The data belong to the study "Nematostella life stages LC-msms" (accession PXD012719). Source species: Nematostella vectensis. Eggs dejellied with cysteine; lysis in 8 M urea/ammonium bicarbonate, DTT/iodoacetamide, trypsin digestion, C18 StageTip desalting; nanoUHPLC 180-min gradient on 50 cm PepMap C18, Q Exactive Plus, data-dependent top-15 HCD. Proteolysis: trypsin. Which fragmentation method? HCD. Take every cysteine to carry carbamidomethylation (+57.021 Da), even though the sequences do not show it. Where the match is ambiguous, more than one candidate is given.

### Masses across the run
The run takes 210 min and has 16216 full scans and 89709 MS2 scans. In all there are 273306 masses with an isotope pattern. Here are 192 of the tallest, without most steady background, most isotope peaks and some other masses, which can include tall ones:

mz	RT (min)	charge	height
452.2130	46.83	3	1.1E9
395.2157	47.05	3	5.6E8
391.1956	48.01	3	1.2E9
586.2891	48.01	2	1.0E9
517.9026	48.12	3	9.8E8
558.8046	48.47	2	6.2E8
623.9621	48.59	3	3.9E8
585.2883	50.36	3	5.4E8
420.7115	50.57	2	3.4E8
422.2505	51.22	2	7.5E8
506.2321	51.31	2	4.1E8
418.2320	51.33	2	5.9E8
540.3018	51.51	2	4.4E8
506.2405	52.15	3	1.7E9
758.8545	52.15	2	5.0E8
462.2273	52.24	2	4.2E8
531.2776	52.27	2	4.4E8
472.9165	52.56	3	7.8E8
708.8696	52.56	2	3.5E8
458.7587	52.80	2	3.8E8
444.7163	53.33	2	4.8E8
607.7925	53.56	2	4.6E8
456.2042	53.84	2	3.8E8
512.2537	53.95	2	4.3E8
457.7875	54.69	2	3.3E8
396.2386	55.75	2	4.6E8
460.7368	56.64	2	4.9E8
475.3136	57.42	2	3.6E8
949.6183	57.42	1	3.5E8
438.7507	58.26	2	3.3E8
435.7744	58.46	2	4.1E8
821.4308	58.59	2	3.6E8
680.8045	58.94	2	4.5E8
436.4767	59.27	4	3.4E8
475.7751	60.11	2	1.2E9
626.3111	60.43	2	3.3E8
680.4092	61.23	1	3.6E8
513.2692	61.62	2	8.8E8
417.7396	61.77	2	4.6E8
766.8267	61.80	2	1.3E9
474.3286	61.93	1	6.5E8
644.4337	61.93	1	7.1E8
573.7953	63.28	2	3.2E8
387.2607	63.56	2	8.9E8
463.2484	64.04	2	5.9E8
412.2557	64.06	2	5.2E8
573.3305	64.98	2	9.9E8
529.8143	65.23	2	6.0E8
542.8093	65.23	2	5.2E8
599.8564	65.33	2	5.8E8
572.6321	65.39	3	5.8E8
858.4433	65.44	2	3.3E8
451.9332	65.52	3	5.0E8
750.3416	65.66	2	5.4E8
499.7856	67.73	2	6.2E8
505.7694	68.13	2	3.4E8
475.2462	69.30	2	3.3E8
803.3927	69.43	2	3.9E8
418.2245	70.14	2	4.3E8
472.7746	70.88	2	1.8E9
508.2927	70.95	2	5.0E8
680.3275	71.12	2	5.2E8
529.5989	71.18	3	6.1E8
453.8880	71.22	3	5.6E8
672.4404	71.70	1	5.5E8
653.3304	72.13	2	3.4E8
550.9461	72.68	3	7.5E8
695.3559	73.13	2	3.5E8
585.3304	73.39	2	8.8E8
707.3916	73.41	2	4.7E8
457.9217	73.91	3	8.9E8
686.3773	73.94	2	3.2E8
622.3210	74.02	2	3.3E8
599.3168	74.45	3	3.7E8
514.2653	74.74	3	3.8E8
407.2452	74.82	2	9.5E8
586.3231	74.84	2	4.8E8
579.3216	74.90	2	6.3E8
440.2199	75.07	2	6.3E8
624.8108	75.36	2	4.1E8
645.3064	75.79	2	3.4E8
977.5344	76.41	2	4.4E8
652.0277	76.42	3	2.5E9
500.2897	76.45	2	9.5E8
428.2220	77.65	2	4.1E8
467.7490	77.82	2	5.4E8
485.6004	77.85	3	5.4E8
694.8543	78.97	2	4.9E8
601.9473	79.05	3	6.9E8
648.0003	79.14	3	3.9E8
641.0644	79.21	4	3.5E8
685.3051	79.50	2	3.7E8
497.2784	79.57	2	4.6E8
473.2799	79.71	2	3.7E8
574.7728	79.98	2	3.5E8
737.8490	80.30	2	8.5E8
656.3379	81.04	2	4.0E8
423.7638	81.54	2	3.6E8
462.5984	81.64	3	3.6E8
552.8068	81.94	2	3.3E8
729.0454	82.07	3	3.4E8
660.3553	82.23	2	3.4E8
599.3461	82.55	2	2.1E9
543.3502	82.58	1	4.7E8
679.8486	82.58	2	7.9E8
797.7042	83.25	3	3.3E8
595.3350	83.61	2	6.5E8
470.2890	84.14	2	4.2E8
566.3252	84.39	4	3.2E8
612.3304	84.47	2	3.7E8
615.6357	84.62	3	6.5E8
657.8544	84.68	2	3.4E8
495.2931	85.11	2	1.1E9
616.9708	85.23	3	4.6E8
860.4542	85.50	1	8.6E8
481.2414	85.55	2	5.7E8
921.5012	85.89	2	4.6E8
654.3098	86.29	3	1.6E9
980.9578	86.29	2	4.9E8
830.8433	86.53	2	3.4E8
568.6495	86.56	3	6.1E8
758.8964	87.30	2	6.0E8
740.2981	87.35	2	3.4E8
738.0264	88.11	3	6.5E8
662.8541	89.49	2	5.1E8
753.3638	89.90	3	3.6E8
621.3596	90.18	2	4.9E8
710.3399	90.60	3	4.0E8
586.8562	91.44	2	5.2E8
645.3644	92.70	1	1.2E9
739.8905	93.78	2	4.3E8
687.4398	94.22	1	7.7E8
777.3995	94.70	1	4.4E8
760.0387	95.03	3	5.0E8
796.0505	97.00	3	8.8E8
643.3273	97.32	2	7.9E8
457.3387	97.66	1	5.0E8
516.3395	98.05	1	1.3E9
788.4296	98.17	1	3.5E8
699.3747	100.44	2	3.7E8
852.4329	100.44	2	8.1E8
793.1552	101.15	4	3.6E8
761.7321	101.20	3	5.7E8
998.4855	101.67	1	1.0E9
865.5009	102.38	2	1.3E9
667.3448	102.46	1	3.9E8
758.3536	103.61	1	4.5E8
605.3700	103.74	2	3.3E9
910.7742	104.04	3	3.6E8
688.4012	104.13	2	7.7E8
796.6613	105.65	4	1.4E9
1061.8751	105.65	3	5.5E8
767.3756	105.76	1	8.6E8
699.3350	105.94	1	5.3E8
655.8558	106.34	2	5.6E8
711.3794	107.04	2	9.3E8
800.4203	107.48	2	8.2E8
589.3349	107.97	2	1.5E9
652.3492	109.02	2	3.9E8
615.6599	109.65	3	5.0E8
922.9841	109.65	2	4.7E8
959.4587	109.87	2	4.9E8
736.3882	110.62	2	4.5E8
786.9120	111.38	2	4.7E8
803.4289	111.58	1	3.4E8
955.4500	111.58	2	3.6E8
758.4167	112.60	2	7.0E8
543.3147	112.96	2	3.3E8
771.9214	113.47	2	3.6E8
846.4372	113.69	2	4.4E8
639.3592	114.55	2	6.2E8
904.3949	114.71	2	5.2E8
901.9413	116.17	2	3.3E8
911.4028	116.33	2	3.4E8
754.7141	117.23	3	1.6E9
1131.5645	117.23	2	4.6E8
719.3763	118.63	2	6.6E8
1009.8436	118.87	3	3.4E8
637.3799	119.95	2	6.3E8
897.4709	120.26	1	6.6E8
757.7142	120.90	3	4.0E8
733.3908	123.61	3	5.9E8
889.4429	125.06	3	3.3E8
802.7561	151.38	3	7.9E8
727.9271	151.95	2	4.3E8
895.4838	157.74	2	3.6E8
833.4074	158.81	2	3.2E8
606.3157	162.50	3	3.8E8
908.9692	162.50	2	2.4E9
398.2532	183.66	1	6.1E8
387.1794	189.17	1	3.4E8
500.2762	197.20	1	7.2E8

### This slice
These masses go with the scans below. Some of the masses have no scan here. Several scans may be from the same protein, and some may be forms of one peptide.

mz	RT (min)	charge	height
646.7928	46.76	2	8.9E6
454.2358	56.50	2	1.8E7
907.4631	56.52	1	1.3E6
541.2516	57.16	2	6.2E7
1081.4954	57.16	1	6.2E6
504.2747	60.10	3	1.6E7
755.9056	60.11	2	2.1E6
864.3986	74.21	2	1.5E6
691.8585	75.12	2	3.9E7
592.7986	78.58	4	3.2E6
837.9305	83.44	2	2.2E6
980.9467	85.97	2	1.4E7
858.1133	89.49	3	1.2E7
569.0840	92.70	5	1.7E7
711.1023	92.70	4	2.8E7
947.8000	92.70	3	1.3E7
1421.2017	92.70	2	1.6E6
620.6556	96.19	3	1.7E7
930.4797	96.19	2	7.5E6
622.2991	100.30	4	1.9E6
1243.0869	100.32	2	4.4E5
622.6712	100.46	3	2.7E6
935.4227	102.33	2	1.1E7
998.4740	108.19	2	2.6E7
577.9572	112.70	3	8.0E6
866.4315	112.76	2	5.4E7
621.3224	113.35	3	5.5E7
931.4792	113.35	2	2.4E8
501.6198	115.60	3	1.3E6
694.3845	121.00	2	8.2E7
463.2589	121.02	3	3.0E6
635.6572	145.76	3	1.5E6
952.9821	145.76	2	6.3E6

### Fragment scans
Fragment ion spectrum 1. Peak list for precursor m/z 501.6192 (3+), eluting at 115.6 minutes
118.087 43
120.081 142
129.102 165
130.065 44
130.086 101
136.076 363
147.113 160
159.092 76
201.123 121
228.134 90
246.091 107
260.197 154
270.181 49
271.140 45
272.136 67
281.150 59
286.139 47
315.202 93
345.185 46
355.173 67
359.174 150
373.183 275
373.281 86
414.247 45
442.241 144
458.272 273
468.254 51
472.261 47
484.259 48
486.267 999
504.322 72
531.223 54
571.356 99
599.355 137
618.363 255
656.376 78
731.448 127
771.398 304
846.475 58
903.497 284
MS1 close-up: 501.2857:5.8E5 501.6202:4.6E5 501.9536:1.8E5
Peak identities:
147.113 y1+
260.197 y2+
373.281 y3+
504.322 y4+
618.363 y5+
731.448 y6+
846.475 y7+
903.497 y8+
272.136 b2+
373.183 b3+
486.267 b4+
599.355 b5+
656.376 b6+
771.398 b7+
129.102 y1-H2O+
130.086 y1-NH3+
355.173 b3-H2O+
468.254 b4-H2O+
345.185 a3+
458.272 a4+
571.356 a5+
228.134 internal IN
246.091 internal NM
286.139 internal LGD
359.174 internal INM
472.261 internal INML
Top hit: RDTLLGDINMLLK picked at isotope +1
Posterior probability: 99%
Source protein: a variant or close relative of Uncharacterized protein (NEMVEDRAFT_v1g205348, A7S1H5)

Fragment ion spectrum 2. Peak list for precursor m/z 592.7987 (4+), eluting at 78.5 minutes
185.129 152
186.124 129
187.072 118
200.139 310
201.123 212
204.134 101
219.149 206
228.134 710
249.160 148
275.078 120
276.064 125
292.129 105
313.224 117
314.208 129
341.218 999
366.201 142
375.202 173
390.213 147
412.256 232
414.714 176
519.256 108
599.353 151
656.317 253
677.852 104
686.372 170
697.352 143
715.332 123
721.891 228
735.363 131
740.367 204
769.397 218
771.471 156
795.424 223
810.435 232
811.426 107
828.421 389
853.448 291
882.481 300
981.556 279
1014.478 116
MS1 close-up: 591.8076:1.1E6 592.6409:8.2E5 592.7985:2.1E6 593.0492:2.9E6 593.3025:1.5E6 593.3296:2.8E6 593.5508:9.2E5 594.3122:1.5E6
Peak identities:
204.134 y2+
390.213 y3+
519.256 y4+
656.317 y5+
769.397 y6+
882.481 y7+
981.556 y8+
677.852 y11++
735.363 y12++
186.124 b3++
599.353 b5+
828.421 b7+
414.714 b7++
1014.478 b9+
Top hit: LTRVENDADCNVVLLHEWGK
Posterior probability: 99%
Source protein: Uncharacterized protein (NEMVEDRAFT_v1g205348, A7S1H5)

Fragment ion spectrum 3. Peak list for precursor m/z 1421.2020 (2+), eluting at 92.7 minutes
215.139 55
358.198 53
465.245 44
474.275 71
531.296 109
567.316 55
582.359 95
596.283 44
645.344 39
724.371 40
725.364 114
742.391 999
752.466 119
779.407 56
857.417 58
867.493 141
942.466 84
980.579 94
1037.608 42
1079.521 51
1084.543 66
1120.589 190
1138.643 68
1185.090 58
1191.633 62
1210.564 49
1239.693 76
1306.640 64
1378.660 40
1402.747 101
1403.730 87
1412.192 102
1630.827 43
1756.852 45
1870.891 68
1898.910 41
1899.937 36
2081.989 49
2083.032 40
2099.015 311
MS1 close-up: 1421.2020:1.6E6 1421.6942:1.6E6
Peak identities:
474.275 y4+
531.296 y5+
645.344 y6+
742.391 y7+
857.417 y8+
1084.543 y10+
1630.827 y15+
1898.910 y17+
1185.090 y21++
1306.640 y23++
779.407 b7+
942.466 b8+
1079.521 b9+
1210.564 b10+
1756.852 b15+
1870.891 b16+
2099.015 b18+
725.364 y7-NH3+
2081.989 b18-NH3+
1412.192 prec-NH3++
465.245 internal PNGPV
596.283 internal PNGPVM
Top hit: LDKDGLHYHMTFQGINLDPNGPVMK picked at isotope +1
Posterior probability: 99%
Source protein: Uncharacterized protein (NEMVEDRAFT_v1g205348, A7S1H5)

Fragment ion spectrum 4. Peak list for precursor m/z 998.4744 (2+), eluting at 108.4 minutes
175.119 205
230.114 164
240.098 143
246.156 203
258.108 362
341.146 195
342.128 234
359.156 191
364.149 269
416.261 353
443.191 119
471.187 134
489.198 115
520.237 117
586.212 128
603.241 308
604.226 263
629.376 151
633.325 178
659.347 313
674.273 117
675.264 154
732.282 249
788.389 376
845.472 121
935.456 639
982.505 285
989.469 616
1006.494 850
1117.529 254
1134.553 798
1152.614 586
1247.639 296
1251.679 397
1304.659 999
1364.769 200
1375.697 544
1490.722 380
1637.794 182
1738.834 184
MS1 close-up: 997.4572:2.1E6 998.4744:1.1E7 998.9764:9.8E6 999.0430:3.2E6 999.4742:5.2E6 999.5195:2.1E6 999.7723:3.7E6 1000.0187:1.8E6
Peak identities: no assignments
Top hit: no reliable match

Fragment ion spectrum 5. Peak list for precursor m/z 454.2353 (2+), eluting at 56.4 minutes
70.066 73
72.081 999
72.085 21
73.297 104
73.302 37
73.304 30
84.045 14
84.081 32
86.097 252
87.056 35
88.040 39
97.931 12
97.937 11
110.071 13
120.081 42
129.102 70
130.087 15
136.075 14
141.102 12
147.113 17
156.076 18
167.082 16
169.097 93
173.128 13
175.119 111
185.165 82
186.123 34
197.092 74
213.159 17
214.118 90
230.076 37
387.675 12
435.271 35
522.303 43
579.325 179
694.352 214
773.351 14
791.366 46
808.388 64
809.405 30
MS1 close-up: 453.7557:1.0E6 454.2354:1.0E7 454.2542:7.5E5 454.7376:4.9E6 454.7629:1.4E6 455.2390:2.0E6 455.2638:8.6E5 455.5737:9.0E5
Peak identities:
175.119 y1+
435.271 y3+
522.303 y4+
579.325 y5+
694.352 y6+
808.388 y7+
214.118 b2+
791.366 y7-NH3+
197.092 b2-NH3+
186.123 a2+
230.076 internal ND
72.081 V immonium
86.097 L/I immonium
87.056 N immonium
88.040 D immonium
120.081 F immonium
Top hit: VNDGSFLR
Posterior probability: 99%
Source protein: Uncharacterized protein (NEMVEDRAFT_v1g205348, A7S1H5)

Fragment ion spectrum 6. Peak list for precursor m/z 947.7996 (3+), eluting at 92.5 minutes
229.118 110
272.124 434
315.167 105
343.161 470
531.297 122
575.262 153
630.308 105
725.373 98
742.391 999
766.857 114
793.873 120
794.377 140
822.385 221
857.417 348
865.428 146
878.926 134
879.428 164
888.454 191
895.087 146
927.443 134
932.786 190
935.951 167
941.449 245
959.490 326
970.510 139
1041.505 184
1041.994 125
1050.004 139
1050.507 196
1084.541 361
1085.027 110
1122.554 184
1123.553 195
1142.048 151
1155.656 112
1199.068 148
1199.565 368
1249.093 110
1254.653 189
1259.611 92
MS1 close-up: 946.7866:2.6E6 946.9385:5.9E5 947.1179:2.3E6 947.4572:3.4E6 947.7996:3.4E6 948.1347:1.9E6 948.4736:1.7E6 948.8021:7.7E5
Peak identities:
531.297 y5+
742.391 y7+
857.417 y8+
970.510 y9+
1084.541 y10+
1254.653 y12+
229.118 b2+
793.873 b13++
822.385 b14++
878.926 b15++
935.951 b16++
1050.004 b18++
927.443 b16-NH3++
343.161 internal NLD
794.377 b13++ M+1
879.428 b15++ M+1
1050.507 b18++ M+1
Top hit: LDKDGLHYHMTFQGINLDPNGPVMK picked at isotope +1
Posterior probability: 90%
Source protein: Uncharacterized protein (NEMVEDRAFT_v1g205348, A7S1H5)

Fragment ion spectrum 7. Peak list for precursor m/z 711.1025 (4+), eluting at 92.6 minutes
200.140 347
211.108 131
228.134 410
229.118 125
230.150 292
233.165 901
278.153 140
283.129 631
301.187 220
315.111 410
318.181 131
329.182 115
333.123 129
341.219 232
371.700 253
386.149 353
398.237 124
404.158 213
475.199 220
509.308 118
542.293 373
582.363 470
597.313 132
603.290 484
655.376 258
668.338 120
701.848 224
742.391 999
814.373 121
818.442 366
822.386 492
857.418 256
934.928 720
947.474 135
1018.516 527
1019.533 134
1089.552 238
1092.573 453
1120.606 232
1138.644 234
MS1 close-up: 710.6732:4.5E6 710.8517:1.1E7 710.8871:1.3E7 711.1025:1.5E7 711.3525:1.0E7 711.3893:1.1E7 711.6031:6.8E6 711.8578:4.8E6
Peak identities:
278.153 y2+
742.391 y7+
371.700 y7++
857.418 y8+
229.118 b2+
822.386 b14++
211.108 b2-H2O+
Top hit: LDKDGLHYHMTFQGINLDPNGPVMK picked at isotope +1
Posterior probability: 60%
Source protein: Uncharacterized protein (NEMVEDRAFT_v1g205348, A7S1H5), if the peptide is right

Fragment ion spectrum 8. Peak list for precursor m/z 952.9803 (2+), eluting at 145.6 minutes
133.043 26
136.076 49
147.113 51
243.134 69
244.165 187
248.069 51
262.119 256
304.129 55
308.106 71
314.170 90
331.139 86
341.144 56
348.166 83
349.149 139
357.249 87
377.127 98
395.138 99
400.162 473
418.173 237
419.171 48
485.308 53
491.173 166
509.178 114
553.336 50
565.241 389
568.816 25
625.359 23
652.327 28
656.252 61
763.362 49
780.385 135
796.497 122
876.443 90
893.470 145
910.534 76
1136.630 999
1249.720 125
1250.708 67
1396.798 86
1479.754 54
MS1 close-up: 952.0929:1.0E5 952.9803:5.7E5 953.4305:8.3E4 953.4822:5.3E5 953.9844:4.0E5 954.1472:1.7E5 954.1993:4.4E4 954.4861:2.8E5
Peak identities:
147.113 y1+
244.165 y2+
357.249 y3+
485.308 y4+
796.497 y7+
910.534 y8+
1136.630 y10+
568.816 y10++
1249.720 y11+
625.359 y11++
1396.798 y12+
262.119 b2+
349.149 b3+
509.178 b4+
656.252 b5+
331.139 b3-H2O+
491.173 b4-H2O+
248.069 internal SC
308.106 internal CF
341.144 internal PEN
377.127 internal FSC-H2O
395.138 internal FSC
553.336 internal PTLQL
652.327 internal PENPTL
133.043 C(cam) immonium
Top hit: [Carbamyl]-AFSCFLPENPTLQLPK
Posterior probability: 85%
Source protein: Uncharacterized protein (NEMVEDRAFT_v1g205348, A7S1H5)

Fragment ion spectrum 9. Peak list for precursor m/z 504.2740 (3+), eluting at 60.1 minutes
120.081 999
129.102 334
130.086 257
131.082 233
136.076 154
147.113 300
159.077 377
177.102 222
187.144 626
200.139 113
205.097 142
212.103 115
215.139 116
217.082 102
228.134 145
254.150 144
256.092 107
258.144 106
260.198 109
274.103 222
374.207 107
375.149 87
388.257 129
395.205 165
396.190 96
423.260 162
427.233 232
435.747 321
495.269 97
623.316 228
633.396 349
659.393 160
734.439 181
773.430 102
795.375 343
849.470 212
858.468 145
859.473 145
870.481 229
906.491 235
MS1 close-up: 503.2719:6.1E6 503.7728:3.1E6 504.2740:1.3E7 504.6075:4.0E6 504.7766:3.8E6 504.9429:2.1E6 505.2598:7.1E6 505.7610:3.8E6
Peak identities:
147.113 y1+
659.393 y6+
773.430 y7+
870.481 y8+
435.747 y8++
129.102 y1-H2O+
130.086 y1-NH3+
427.233 y8-NH3++
395.205 b4-H2O+
396.190 b4-NH3+
623.316 b6-H2O+
254.150 internal GPV
Top hit: QGINLDPNGPVMKK
Posterior probability: 90%
Source protein: Uncharacterized protein (NEMVEDRAFT_v1g205348, A7S1H5)

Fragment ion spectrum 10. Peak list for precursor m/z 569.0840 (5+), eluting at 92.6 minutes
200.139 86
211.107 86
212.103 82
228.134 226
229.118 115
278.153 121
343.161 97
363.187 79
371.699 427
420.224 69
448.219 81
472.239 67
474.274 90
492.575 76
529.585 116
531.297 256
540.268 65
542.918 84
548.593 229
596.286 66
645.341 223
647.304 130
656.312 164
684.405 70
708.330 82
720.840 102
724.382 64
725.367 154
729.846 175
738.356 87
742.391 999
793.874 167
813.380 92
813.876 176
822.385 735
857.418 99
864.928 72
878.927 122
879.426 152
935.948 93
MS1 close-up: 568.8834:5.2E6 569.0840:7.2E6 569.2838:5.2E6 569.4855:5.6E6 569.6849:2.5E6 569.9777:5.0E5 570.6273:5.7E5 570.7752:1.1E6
Peak identities:
278.153 y2+
474.274 y4+
531.297 y5+
645.341 y6+
742.391 y7+
371.699 y7++
857.418 y8+
229.118 b2+
472.239 b4+
540.268 b9++
656.312 b11++
729.846 b12++
793.874 b13++
529.585 b13+++
822.385 b14++
548.593 b14+++
878.927 b15++
935.948 b16++
725.367 y7-NH3+
363.187 y7-NH3++
211.107 b2-H2O+
647.304 b11-H2O++
720.840 b12-H2O++
813.380 b14-H2O++
813.876 b14-NH3++
200.139 internal IN-CO
212.103 internal PN
228.134 internal IN
343.161 internal NLD
596.286 internal PNGPVM
879.426 b15++ M+1
Top hit: LDKDGLHYHMTFQGINLDPNGPVMK picked at isotope +1
Posterior probability: 99%
Source protein: Uncharacterized protein (NEMVEDRAFT_v1g205348, A7S1H5)

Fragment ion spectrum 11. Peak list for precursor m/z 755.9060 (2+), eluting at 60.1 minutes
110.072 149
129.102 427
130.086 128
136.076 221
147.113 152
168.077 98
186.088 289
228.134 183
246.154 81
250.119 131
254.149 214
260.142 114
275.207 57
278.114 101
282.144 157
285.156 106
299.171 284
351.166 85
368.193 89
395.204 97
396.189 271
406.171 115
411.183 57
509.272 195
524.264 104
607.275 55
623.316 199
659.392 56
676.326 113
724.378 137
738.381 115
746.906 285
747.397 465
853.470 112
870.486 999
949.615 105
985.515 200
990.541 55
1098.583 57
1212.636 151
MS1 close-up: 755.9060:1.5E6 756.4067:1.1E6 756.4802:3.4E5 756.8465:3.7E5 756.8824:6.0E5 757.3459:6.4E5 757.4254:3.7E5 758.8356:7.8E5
The same neutral mass as scan 9, in a different charge state and at about the same time. Shared peaks include scan 9's y1+, y6+ and y8+.
Peak identities:
147.113 y1+
275.207 y2+
659.392 y6+
870.486 y8+
985.515 y9+
1098.583 y10+
1212.636 y11+
186.088 b2+
299.171 b3+
738.381 b7+
129.102 y1-H2O+
130.086 y1-NH3+
853.470 y8-NH3+
168.077 b2-H2O+
282.144 b3-NH3+
395.204 b4-H2O+
396.189 b4-NH3+
509.272 b5-NH3+
623.316 b6-H2O+
746.906 prec-H2O++
747.397 prec-NH3++
228.134 internal IN
254.149 internal GPV
260.142 internal MK
285.156 internal GIN
368.193 internal NGPV
Top hit: QGINLDPNGPVMKK
Posterior probability: 99%
Source protein: Uncharacterized protein (NEMVEDRAFT_v1g205348, A7S1H5)

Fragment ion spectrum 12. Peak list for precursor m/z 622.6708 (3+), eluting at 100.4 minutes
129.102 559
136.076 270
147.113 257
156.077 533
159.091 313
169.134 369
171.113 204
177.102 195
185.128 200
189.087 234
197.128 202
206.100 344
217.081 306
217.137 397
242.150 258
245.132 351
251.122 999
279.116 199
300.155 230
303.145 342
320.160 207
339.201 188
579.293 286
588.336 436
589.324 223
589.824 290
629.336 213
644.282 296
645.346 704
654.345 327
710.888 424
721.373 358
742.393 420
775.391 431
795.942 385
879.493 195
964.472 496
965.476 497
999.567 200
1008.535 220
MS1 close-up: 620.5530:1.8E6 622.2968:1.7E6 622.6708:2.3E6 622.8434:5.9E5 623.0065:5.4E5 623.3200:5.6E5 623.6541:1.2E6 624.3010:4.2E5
Peak identities:
147.113 y1+
588.336 y6+
879.493 y8+
1008.535 y9+
589.824 y11++
654.345 y12++
710.888 y13++
795.942 y15++
129.102 y1-H2O+
645.346 y12-H2O++
300.155 internal LEG
136.076 Y immonium
Top hit: AGFGLLEGLEYKPVGTSK
Posterior probability: 90%
Source protein: G-protein coupled receptors family 1 profile domain-containing protein (NEMVEDRAFT_v1g241447, A7RXX4)

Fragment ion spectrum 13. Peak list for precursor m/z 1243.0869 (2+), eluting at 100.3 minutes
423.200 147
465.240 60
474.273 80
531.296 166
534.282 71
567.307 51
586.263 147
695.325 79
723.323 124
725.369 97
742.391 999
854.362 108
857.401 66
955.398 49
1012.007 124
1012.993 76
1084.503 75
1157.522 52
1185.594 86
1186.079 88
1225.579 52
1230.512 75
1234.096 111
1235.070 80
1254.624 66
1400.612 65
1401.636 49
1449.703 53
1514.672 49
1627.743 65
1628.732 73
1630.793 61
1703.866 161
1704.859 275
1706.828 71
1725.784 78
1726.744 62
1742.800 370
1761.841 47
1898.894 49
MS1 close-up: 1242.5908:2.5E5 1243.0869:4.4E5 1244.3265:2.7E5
Peak identities:
474.273 y4+
531.296 y5+
742.391 y7+
1761.841 y16+
1898.894 y17+
423.200 b4+
586.263 b5+
723.323 b6+
854.362 b7+
955.398 b8+
1230.512 b10+
1514.672 b13+
1627.743 b14+
1742.800 b15+
725.369 y7-NH3+
1725.784 b15-NH3+
695.325 a6+
1234.096 prec-NH3++
Top hit: DGLHYHMTFQGINLDPNGPVMK picked at isotope +1
Posterior probability: 80%
Alternative assignments: DGLHYHMTFQ[Deamidated]GINLDPNGPVMK - 5%
Source protein: Uncharacterized protein (NEMVEDRAFT_v1g205348, A7S1H5)

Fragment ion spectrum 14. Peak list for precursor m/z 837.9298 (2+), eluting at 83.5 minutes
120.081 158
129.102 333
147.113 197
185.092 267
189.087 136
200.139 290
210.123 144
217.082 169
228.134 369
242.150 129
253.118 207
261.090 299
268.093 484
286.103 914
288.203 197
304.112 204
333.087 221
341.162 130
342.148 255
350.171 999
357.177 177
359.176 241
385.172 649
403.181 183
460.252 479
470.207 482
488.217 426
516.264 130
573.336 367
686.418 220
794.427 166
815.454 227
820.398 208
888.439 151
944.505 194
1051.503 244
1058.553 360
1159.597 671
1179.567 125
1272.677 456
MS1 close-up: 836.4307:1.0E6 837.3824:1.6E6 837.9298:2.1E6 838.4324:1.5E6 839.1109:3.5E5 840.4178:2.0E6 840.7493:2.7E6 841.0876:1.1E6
Peak identities:
147.113 y1+
460.252 y4+
573.336 y5+
686.418 y6+
815.454 y7+
944.505 y8+
1058.553 y9+
1159.597 y10+
1272.677 y11+
217.082 b2+
304.112 b3+
403.181 b4+
516.264 b5+
129.102 y1-H2O+
200.139 y2-H2O+
286.103 b3-H2O+
385.172 b4-H2O+
189.087 a2+
228.134 internal IN
Top hit: DTSVLTNEEIINQAK
Posterior probability: 99%
Source protein: G-protein coupled receptors family 1 profile domain-containing protein (NEMVEDRAFT_v1g241447, A7RXX4)

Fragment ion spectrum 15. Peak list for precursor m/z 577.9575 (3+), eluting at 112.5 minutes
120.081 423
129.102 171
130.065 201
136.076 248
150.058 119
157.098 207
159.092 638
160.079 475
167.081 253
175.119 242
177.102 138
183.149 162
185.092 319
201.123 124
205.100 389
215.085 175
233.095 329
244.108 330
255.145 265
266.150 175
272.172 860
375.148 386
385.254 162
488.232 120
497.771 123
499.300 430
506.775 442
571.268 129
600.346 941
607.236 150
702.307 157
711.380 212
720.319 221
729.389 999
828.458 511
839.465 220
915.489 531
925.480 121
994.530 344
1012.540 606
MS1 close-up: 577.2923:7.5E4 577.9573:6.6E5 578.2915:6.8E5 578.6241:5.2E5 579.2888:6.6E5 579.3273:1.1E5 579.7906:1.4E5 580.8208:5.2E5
Peak identities:
175.119 y1+
272.172 y2+
385.254 y3+
499.300 y4+
600.346 y5+
729.389 y6+
828.458 y7+
915.489 y8+
1012.540 y9+
506.775 y9++
233.095 b2+
607.236 b5+
720.319 b6+
255.145 y2-NH3+
711.380 y6-H2O+
994.530 y9-H2O+
497.771 y9-H2O++
215.085 b2-H2O+
702.307 b6-H2O+
205.100 a2+
157.098 internal PS-CO
167.081 internal PS-H2O
185.092 internal PS
244.108 internal GW
375.148 internal MGW
488.232 internal MGWL
159.092 W immonium
Top hit: MTMGWLPSVETNIPR
Posterior probability: 99%
Source protein: Uncharacterized protein (NEMVEDRAFT_v1g205348, A7S1H5)

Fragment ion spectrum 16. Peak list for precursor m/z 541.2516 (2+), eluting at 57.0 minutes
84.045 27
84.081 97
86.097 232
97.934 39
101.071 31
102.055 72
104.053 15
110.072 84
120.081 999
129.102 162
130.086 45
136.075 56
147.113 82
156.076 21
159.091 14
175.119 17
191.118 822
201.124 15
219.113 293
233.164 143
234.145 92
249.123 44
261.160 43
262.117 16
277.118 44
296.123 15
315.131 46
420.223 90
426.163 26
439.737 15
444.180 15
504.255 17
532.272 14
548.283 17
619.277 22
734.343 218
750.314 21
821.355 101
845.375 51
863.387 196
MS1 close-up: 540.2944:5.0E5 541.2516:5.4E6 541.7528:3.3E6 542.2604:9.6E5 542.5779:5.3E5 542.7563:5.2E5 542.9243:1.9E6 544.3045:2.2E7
Peak identities:
147.113 y1+
234.145 y2+
420.223 y3+
548.283 y4+
734.343 y6+
863.387 y7+
219.113 b2+
129.102 y1-H2O+
130.086 y1-NH3+
845.375 y7-H2O+
191.118 a2+
249.123 internal FE-CO
277.118 internal FE
315.131 internal GEQ
84.045 E-H2O immonium
84.081 K-NH3 immonium
101.071 Q immonium
102.055 E immonium
120.081 F immonium
159.091 W immonium
Top hit: AFEGEQWSK
Posterior probability: 99%
Source protein: Uncharacterized protein (NEMVEDRAFT_v1g205348, A7S1H5)

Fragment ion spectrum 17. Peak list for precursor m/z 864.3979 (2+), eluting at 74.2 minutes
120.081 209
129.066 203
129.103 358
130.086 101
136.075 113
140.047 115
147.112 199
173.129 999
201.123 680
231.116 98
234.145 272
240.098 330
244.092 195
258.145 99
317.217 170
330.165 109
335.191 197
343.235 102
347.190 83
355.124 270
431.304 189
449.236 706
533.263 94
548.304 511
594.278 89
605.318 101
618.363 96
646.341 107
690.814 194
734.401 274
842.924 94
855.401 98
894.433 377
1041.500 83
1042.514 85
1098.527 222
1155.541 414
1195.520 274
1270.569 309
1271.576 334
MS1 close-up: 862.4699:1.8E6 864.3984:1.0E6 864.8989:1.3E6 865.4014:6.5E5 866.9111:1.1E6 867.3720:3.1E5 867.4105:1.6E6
Peak identities:
147.112 y1+
234.145 y2+
335.191 y3+
449.236 y4+
548.304 y5+
734.401 y7+
894.433 y8+
1041.500 y9+
1098.527 y10+
1155.541 y11+
1270.569 y12+
201.123 b2+
330.165 b3+
129.103 y1-H2O+
130.086 y1-NH3+
690.814 y13-H2O++
173.129 a2+
855.401 prec-H2O++
244.092 internal QD
120.081 F immonium
1271.576 y12+ M+1
Top hit: SLEQDGGFCSVVNTSK
Posterior probability: 99%
Source protein: Uncharacterized protein (NEMVEDRAFT_v1g205348, A7S1H5)

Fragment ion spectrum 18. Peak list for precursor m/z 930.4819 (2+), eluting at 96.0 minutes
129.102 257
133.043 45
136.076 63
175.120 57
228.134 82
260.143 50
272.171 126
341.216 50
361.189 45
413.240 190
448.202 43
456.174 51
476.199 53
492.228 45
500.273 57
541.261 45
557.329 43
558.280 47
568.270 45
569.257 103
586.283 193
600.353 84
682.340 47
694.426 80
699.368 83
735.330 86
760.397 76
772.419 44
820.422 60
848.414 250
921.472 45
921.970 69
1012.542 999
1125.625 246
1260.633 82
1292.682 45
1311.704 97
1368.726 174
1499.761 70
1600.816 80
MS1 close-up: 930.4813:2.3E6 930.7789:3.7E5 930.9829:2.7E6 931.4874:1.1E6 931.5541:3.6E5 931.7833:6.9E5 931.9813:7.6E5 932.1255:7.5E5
Relative to scan 15, this peptide measures about 128.10 Da heavier. Shared peaks include scan 15's y1+, y2+, y5+ and y9+. Shifted by that mass: that scan's b2+ to 361.189 (b3+ here), b5+ to 735.330 (b6+ here), b6+ to 848.414 (b7+ here).
Peak identities:
175.120 y1+
272.171 y2+
600.353 y5+
1012.542 y9+
1125.625 y10+
1311.704 y11+
1368.726 y12+
1499.761 y13+
1600.816 y14+
260.143 b2+
361.189 b3+
492.228 b4+
735.330 b6+
848.414 b7+
820.422 a7+
921.472 prec-H2O++
921.970 prec-NH3++
228.134 internal NI
476.199 internal TMGW
Top hit: KMTMGWLPSVETNIPR
Posterior probability: 99%
Source protein: Uncharacterized protein (NEMVEDRAFT_v1g205348, A7S1H5)

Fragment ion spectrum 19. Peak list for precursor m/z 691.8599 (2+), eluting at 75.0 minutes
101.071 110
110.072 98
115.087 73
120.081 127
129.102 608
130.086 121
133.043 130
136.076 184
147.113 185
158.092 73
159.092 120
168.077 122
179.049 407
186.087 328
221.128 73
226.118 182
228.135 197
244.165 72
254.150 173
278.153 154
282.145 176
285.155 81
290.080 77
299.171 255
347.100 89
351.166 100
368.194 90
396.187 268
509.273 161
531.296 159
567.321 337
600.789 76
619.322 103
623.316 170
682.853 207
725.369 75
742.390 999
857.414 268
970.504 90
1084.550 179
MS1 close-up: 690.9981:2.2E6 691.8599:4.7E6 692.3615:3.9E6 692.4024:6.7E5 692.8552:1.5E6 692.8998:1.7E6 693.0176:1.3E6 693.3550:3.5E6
Relative to scan 11, the neutral mass is about 128.09 Da lighter. Recurring here: scan 11's b2+, b3+ and y1+. Moved by the same mass: scan 11's y6+ to 531.296 (y5+ here), y8+ to 742.390 (y7+ here), y9+ to 857.414 (y8+ here), y10+ to 970.504 (y9+ here), y11+ to 1084.550 (y10+ here).
Peak identities:
147.113 y1+
278.153 y2+
531.296 y5+
742.390 y7+
857.414 y8+
970.504 y9+
1084.550 y10+
186.087 b2+
299.171 b3+
129.102 y1-H2O+
130.086 y1-NH3+
725.369 y7-NH3+
619.322 y12-NH3++
168.077 b2-H2O+
282.145 b3-NH3+
396.187 b4-NH3+
509.273 b5-NH3+
623.316 b6-H2O+
101.071 a1+
158.092 a2+
682.853 prec-H2O++
228.135 internal IN
254.150 internal GPV
285.155 internal GIN
368.194 internal NGPV
Top hit: QGINLDPNGPVMK
Posterior probability: 99%
Source protein: Uncharacterized protein (NEMVEDRAFT_v1g205348, A7S1H5)

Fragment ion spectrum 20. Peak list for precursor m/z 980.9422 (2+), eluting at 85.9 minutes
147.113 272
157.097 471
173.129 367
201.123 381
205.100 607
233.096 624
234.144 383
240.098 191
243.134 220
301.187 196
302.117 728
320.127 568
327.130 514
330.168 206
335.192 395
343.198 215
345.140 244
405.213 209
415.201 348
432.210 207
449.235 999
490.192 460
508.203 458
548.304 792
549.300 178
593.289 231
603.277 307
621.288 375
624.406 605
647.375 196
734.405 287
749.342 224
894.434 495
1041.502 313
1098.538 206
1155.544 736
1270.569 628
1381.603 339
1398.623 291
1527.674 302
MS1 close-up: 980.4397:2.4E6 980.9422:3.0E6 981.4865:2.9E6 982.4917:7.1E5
Peak identities:
147.113 y1+
234.144 y2+
335.192 y3+
449.235 y4+
548.304 y5+
647.375 y6+
734.405 y7+
894.434 y8+
1041.502 y9+
1155.544 y11+
1270.569 y12+
1398.623 y13+
1527.674 y14+
233.096 b2+
320.127 b3+
432.210 y4-NH3+
1381.603 y13-NH3+
302.117 b3-H2O+
415.201 b4-H2O+
205.100 a2+
173.129 internal SL-CO
201.123 internal SL
243.134 internal LE
330.168 internal SLE
Top hit: TMSLEQDGGFCSVVNTSK picked at isotope +1
Posterior probability: 99%
Source protein: Uncharacterized protein (NEMVEDRAFT_v1g205348, A7S1H5)

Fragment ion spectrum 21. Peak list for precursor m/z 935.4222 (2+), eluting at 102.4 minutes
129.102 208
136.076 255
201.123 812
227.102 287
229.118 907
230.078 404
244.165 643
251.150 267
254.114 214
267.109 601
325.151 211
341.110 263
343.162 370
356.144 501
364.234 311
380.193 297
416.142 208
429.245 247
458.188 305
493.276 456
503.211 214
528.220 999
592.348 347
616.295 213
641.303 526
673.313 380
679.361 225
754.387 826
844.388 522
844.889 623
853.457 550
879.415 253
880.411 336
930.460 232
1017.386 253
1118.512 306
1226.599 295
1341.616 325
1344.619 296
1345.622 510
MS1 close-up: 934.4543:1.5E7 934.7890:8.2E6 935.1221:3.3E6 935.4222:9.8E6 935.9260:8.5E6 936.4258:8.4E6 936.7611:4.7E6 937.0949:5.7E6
Peak identities:
528.220 y4+
641.303 y5+
754.387 y6+
853.457 y7+
1226.599 y10+
1341.616 y11+
229.118 b2+
343.162 b3+
458.188 b4+
1017.386 b9+
325.151 b3-H2O+
201.123 a2+
364.234 internal LLH
380.193 internal LHE
416.142 internal NDAD
493.276 internal LLHE
Top hit: VENDADCNVVLLHEWG
Posterior probability: 99%
Source protein: Uncharacterized protein (NEMVEDRAFT_v1g205348, A7S1H5)

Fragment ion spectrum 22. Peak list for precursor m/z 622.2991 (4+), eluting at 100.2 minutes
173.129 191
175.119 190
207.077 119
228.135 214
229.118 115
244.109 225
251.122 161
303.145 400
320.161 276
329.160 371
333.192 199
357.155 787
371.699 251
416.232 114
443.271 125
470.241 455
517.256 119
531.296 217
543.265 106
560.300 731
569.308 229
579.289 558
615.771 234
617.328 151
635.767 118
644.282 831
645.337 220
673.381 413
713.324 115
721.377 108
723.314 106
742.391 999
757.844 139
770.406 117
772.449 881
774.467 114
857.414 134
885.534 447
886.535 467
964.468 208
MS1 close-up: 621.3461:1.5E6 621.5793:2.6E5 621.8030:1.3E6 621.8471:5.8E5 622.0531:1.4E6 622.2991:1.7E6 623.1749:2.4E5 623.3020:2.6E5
Peak identities:
531.296 y5+
645.337 y6+
742.391 y7+
371.699 y7++
857.414 y8+
723.314 b6+
615.771 b10++
644.282 b11++
757.844 b13++
543.265 b14+++
635.767 b11-NH3++
Top hit: DGLHYHMTFQGINLDPNGPVMK picked at isotope +2
Posterior probability: 80%
Alternative assignments: DGLHYHMTFQGIN[Deamidated]LDPNGPVMK picked at isotope +1 - 10%
Deamidation and a 13C precursor both add about 1 Da.
Source protein: Uncharacterized protein (NEMVEDRAFT_v1g205348, A7S1H5)

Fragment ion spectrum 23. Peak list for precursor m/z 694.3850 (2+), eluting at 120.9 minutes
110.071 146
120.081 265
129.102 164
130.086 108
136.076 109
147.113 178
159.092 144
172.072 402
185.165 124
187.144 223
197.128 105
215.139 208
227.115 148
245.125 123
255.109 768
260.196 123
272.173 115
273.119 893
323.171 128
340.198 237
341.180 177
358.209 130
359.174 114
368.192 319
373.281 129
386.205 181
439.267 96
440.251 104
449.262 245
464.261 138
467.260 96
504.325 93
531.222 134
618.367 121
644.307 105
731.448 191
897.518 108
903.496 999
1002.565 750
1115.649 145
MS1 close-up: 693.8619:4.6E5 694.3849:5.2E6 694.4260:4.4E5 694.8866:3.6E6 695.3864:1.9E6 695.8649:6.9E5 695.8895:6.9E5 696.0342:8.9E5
Peak identities:
147.113 y1+
260.196 y2+
373.281 y3+
504.325 y4+
618.367 y5+
731.448 y6+
903.496 y8+
1002.565 y9+
1115.649 y10+
172.072 b2+
273.119 b3+
386.205 b4+
129.102 y1-H2O+
130.086 y1-NH3+
255.109 b3-H2O+
368.192 b4-H2O+
467.260 b5-H2O+
245.125 a3+
358.209 a4+
187.144 internal TL-CO
197.128 internal TL-H2O
215.139 internal TL
359.174 internal INM
Top hit: GNTLVGDINMLLK
Posterior probability: 99%
Source protein: Uncharacterized protein (NEMVEDRAFT_v1g205348, A7S1H5)

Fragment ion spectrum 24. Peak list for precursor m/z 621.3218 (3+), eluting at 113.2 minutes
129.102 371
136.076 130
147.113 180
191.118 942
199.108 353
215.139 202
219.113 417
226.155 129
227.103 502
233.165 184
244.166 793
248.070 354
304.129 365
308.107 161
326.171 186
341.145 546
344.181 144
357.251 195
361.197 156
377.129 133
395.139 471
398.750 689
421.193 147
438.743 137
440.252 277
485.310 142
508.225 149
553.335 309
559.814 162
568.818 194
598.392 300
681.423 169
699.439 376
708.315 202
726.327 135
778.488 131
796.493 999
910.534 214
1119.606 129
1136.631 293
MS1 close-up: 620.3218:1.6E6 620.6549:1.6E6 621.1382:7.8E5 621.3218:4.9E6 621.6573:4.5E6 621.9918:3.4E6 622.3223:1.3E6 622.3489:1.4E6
Compared with scan 8, the neutral mass is about 43.00 Da lighter. The peaks in common include scan 8's y1+, y2+, y3+, y4+, y7+, y8+, y10+ and y10++. Shifted by that mass: that scan's b2+ to 219.113.
Peak identities:
147.113 y1+
244.166 y2+
357.251 y3+
485.310 y4+
598.392 y5+
699.439 y6+
796.493 y7+
398.750 y7++
910.534 y8+
1136.631 y10+
568.818 y10++
219.113 b2+
726.327 b6+
129.102 y1-H2O+
226.155 y2-H2O+
681.423 y6-H2O+
778.488 y7-H2O+
1119.606 y10-NH3+
559.814 y10-H2O++
708.315 b6-H2O+
191.118 a2+
199.108 internal PT
215.139 internal TL
227.103 internal PE
248.070 internal SC
308.107 internal CF
341.145 internal PEN
377.129 internal FSC-H2O
395.139 internal FSC
421.193 internal CFL
440.252 internal PTLQ
508.225 internal SCFL
553.335 internal PTLQL
Top hit: AFSCFLPENPTLQLPK
Posterior probability: 99%
Source protein: Uncharacterized protein (NEMVEDRAFT_v1g205348, A7S1H5)

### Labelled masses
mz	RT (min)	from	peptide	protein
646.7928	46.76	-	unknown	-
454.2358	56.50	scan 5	VNDGSFLR	Uncharacterized protein (A7S1H5)
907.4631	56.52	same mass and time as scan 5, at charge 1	VNDGSFLR	Uncharacterized protein (A7S1H5)
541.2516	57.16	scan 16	AFEGEQWSK	Uncharacterized protein (A7S1H5)
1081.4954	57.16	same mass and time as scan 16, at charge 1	AFEGEQWSK	Uncharacterized protein (A7S1H5)
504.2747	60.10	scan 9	QGINLDPNGPVMKK	Uncharacterized protein (A7S1H5)
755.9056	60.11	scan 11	QGINLDPNGPVMKK	Uncharacterized protein (A7S1H5)
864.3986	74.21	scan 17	SLEQDGGFCSVVNTSK	Uncharacterized protein (A7S1H5)
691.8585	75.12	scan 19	QGINLDPNGPVMK	Uncharacterized protein (A7S1H5)
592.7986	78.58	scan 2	LTRVENDADCNVVLLHEWGK	Uncharacterized protein (A7S1H5)
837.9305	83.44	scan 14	DTSVLTNEEIINQAK	G-protein coupled receptors family 1 profile domain-containing protein (A7RXX4)
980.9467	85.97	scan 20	TMSLEQDGGFCSVVNTSK picked at isotope +1	Uncharacterized protein (A7S1H5)
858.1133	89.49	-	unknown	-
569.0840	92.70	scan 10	LDKDGLHYHMTFQGINLDPNGPVMK picked at isotope +1	Uncharacterized protein (A7S1H5)
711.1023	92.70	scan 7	LDKDGLHYHMTFQGINLDPNGPVMK picked at isotope +1 (uncertain)	Uncharacterized protein (A7S1H5), if the peptide is right
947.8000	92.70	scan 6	LDKDGLHYHMTFQGINLDPNGPVMK picked at isotope +1	Uncharacterized protein (A7S1H5)
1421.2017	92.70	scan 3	LDKDGLHYHMTFQGINLDPNGPVMK picked at isotope +1	Uncharacterized protein (A7S1H5)
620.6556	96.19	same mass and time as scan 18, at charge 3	KMTMGWLPSVETNIPR	Uncharacterized protein (A7S1H5)
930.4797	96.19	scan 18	KMTMGWLPSVETNIPR	Uncharacterized protein (A7S1H5)
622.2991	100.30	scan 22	DGLHYHMTFQGINLDPNGPVMK picked at isotope +2 (uncertain)	Uncharacterized protein (A7S1H5)
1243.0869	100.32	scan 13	DGLHYHMTFQGINLDPNGPVMK picked at isotope +1 (modification uncertain)	Uncharacterized protein (A7S1H5)
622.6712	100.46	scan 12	AGFGLLEGLEYKPVGTSK	G-protein coupled receptors family 1 profile domain-containing protein (A7RXX4)
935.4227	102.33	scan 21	VENDADCNVVLLHEWG	Uncharacterized protein (A7S1H5)
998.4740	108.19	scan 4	unknown	-
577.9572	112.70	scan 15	MTMGWLPSVETNIPR	Uncharacterized protein (A7S1H5)
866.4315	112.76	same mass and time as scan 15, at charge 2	MTMGWLPSVETNIPR	Uncharacterized protein (A7S1H5)
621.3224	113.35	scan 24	AFSCFLPENPTLQLPK	Uncharacterized protein (A7S1H5)
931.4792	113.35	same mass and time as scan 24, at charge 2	AFSCFLPENPTLQLPK	Uncharacterized protein (A7S1H5)
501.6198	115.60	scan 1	RDTLLGDINMLLK picked at isotope +1	a variant or close relative of Uncharacterized protein (A7S1H5)
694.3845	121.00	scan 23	GNTLVGDINMLLK	Uncharacterized protein (A7S1H5)
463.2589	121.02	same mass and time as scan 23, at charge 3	GNTLVGDINMLLK	Uncharacterized protein (A7S1H5)
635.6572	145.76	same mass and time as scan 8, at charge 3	[Carbamyl]-AFSCFLPENPTLQLPK	Uncharacterized protein (A7S1H5)
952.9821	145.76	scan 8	[Carbamyl]-AFSCFLPENPTLQLPK	Uncharacterized protein (A7S1H5)

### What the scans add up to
- Scans 1, 2, 3, 5, 6, 8, 9, 10, 11, 13, 15, 16, 17, 18, 19, 20, 21, 22, 23 and 24: 15 peptides of Uncharacterized protein (NEMVEDRAFT_v1g205348, A7S1H5) or of its close relatives. Scan 7 may belong here too.
- Scans 12 and 14: 2 peptides of G-protein coupled receptors family 1 profile domain-containing protein (NEMVEDRAFT_v1g241447, A7RXX4). These scans cover residues 121-135 and 282-299 of its 674 residues.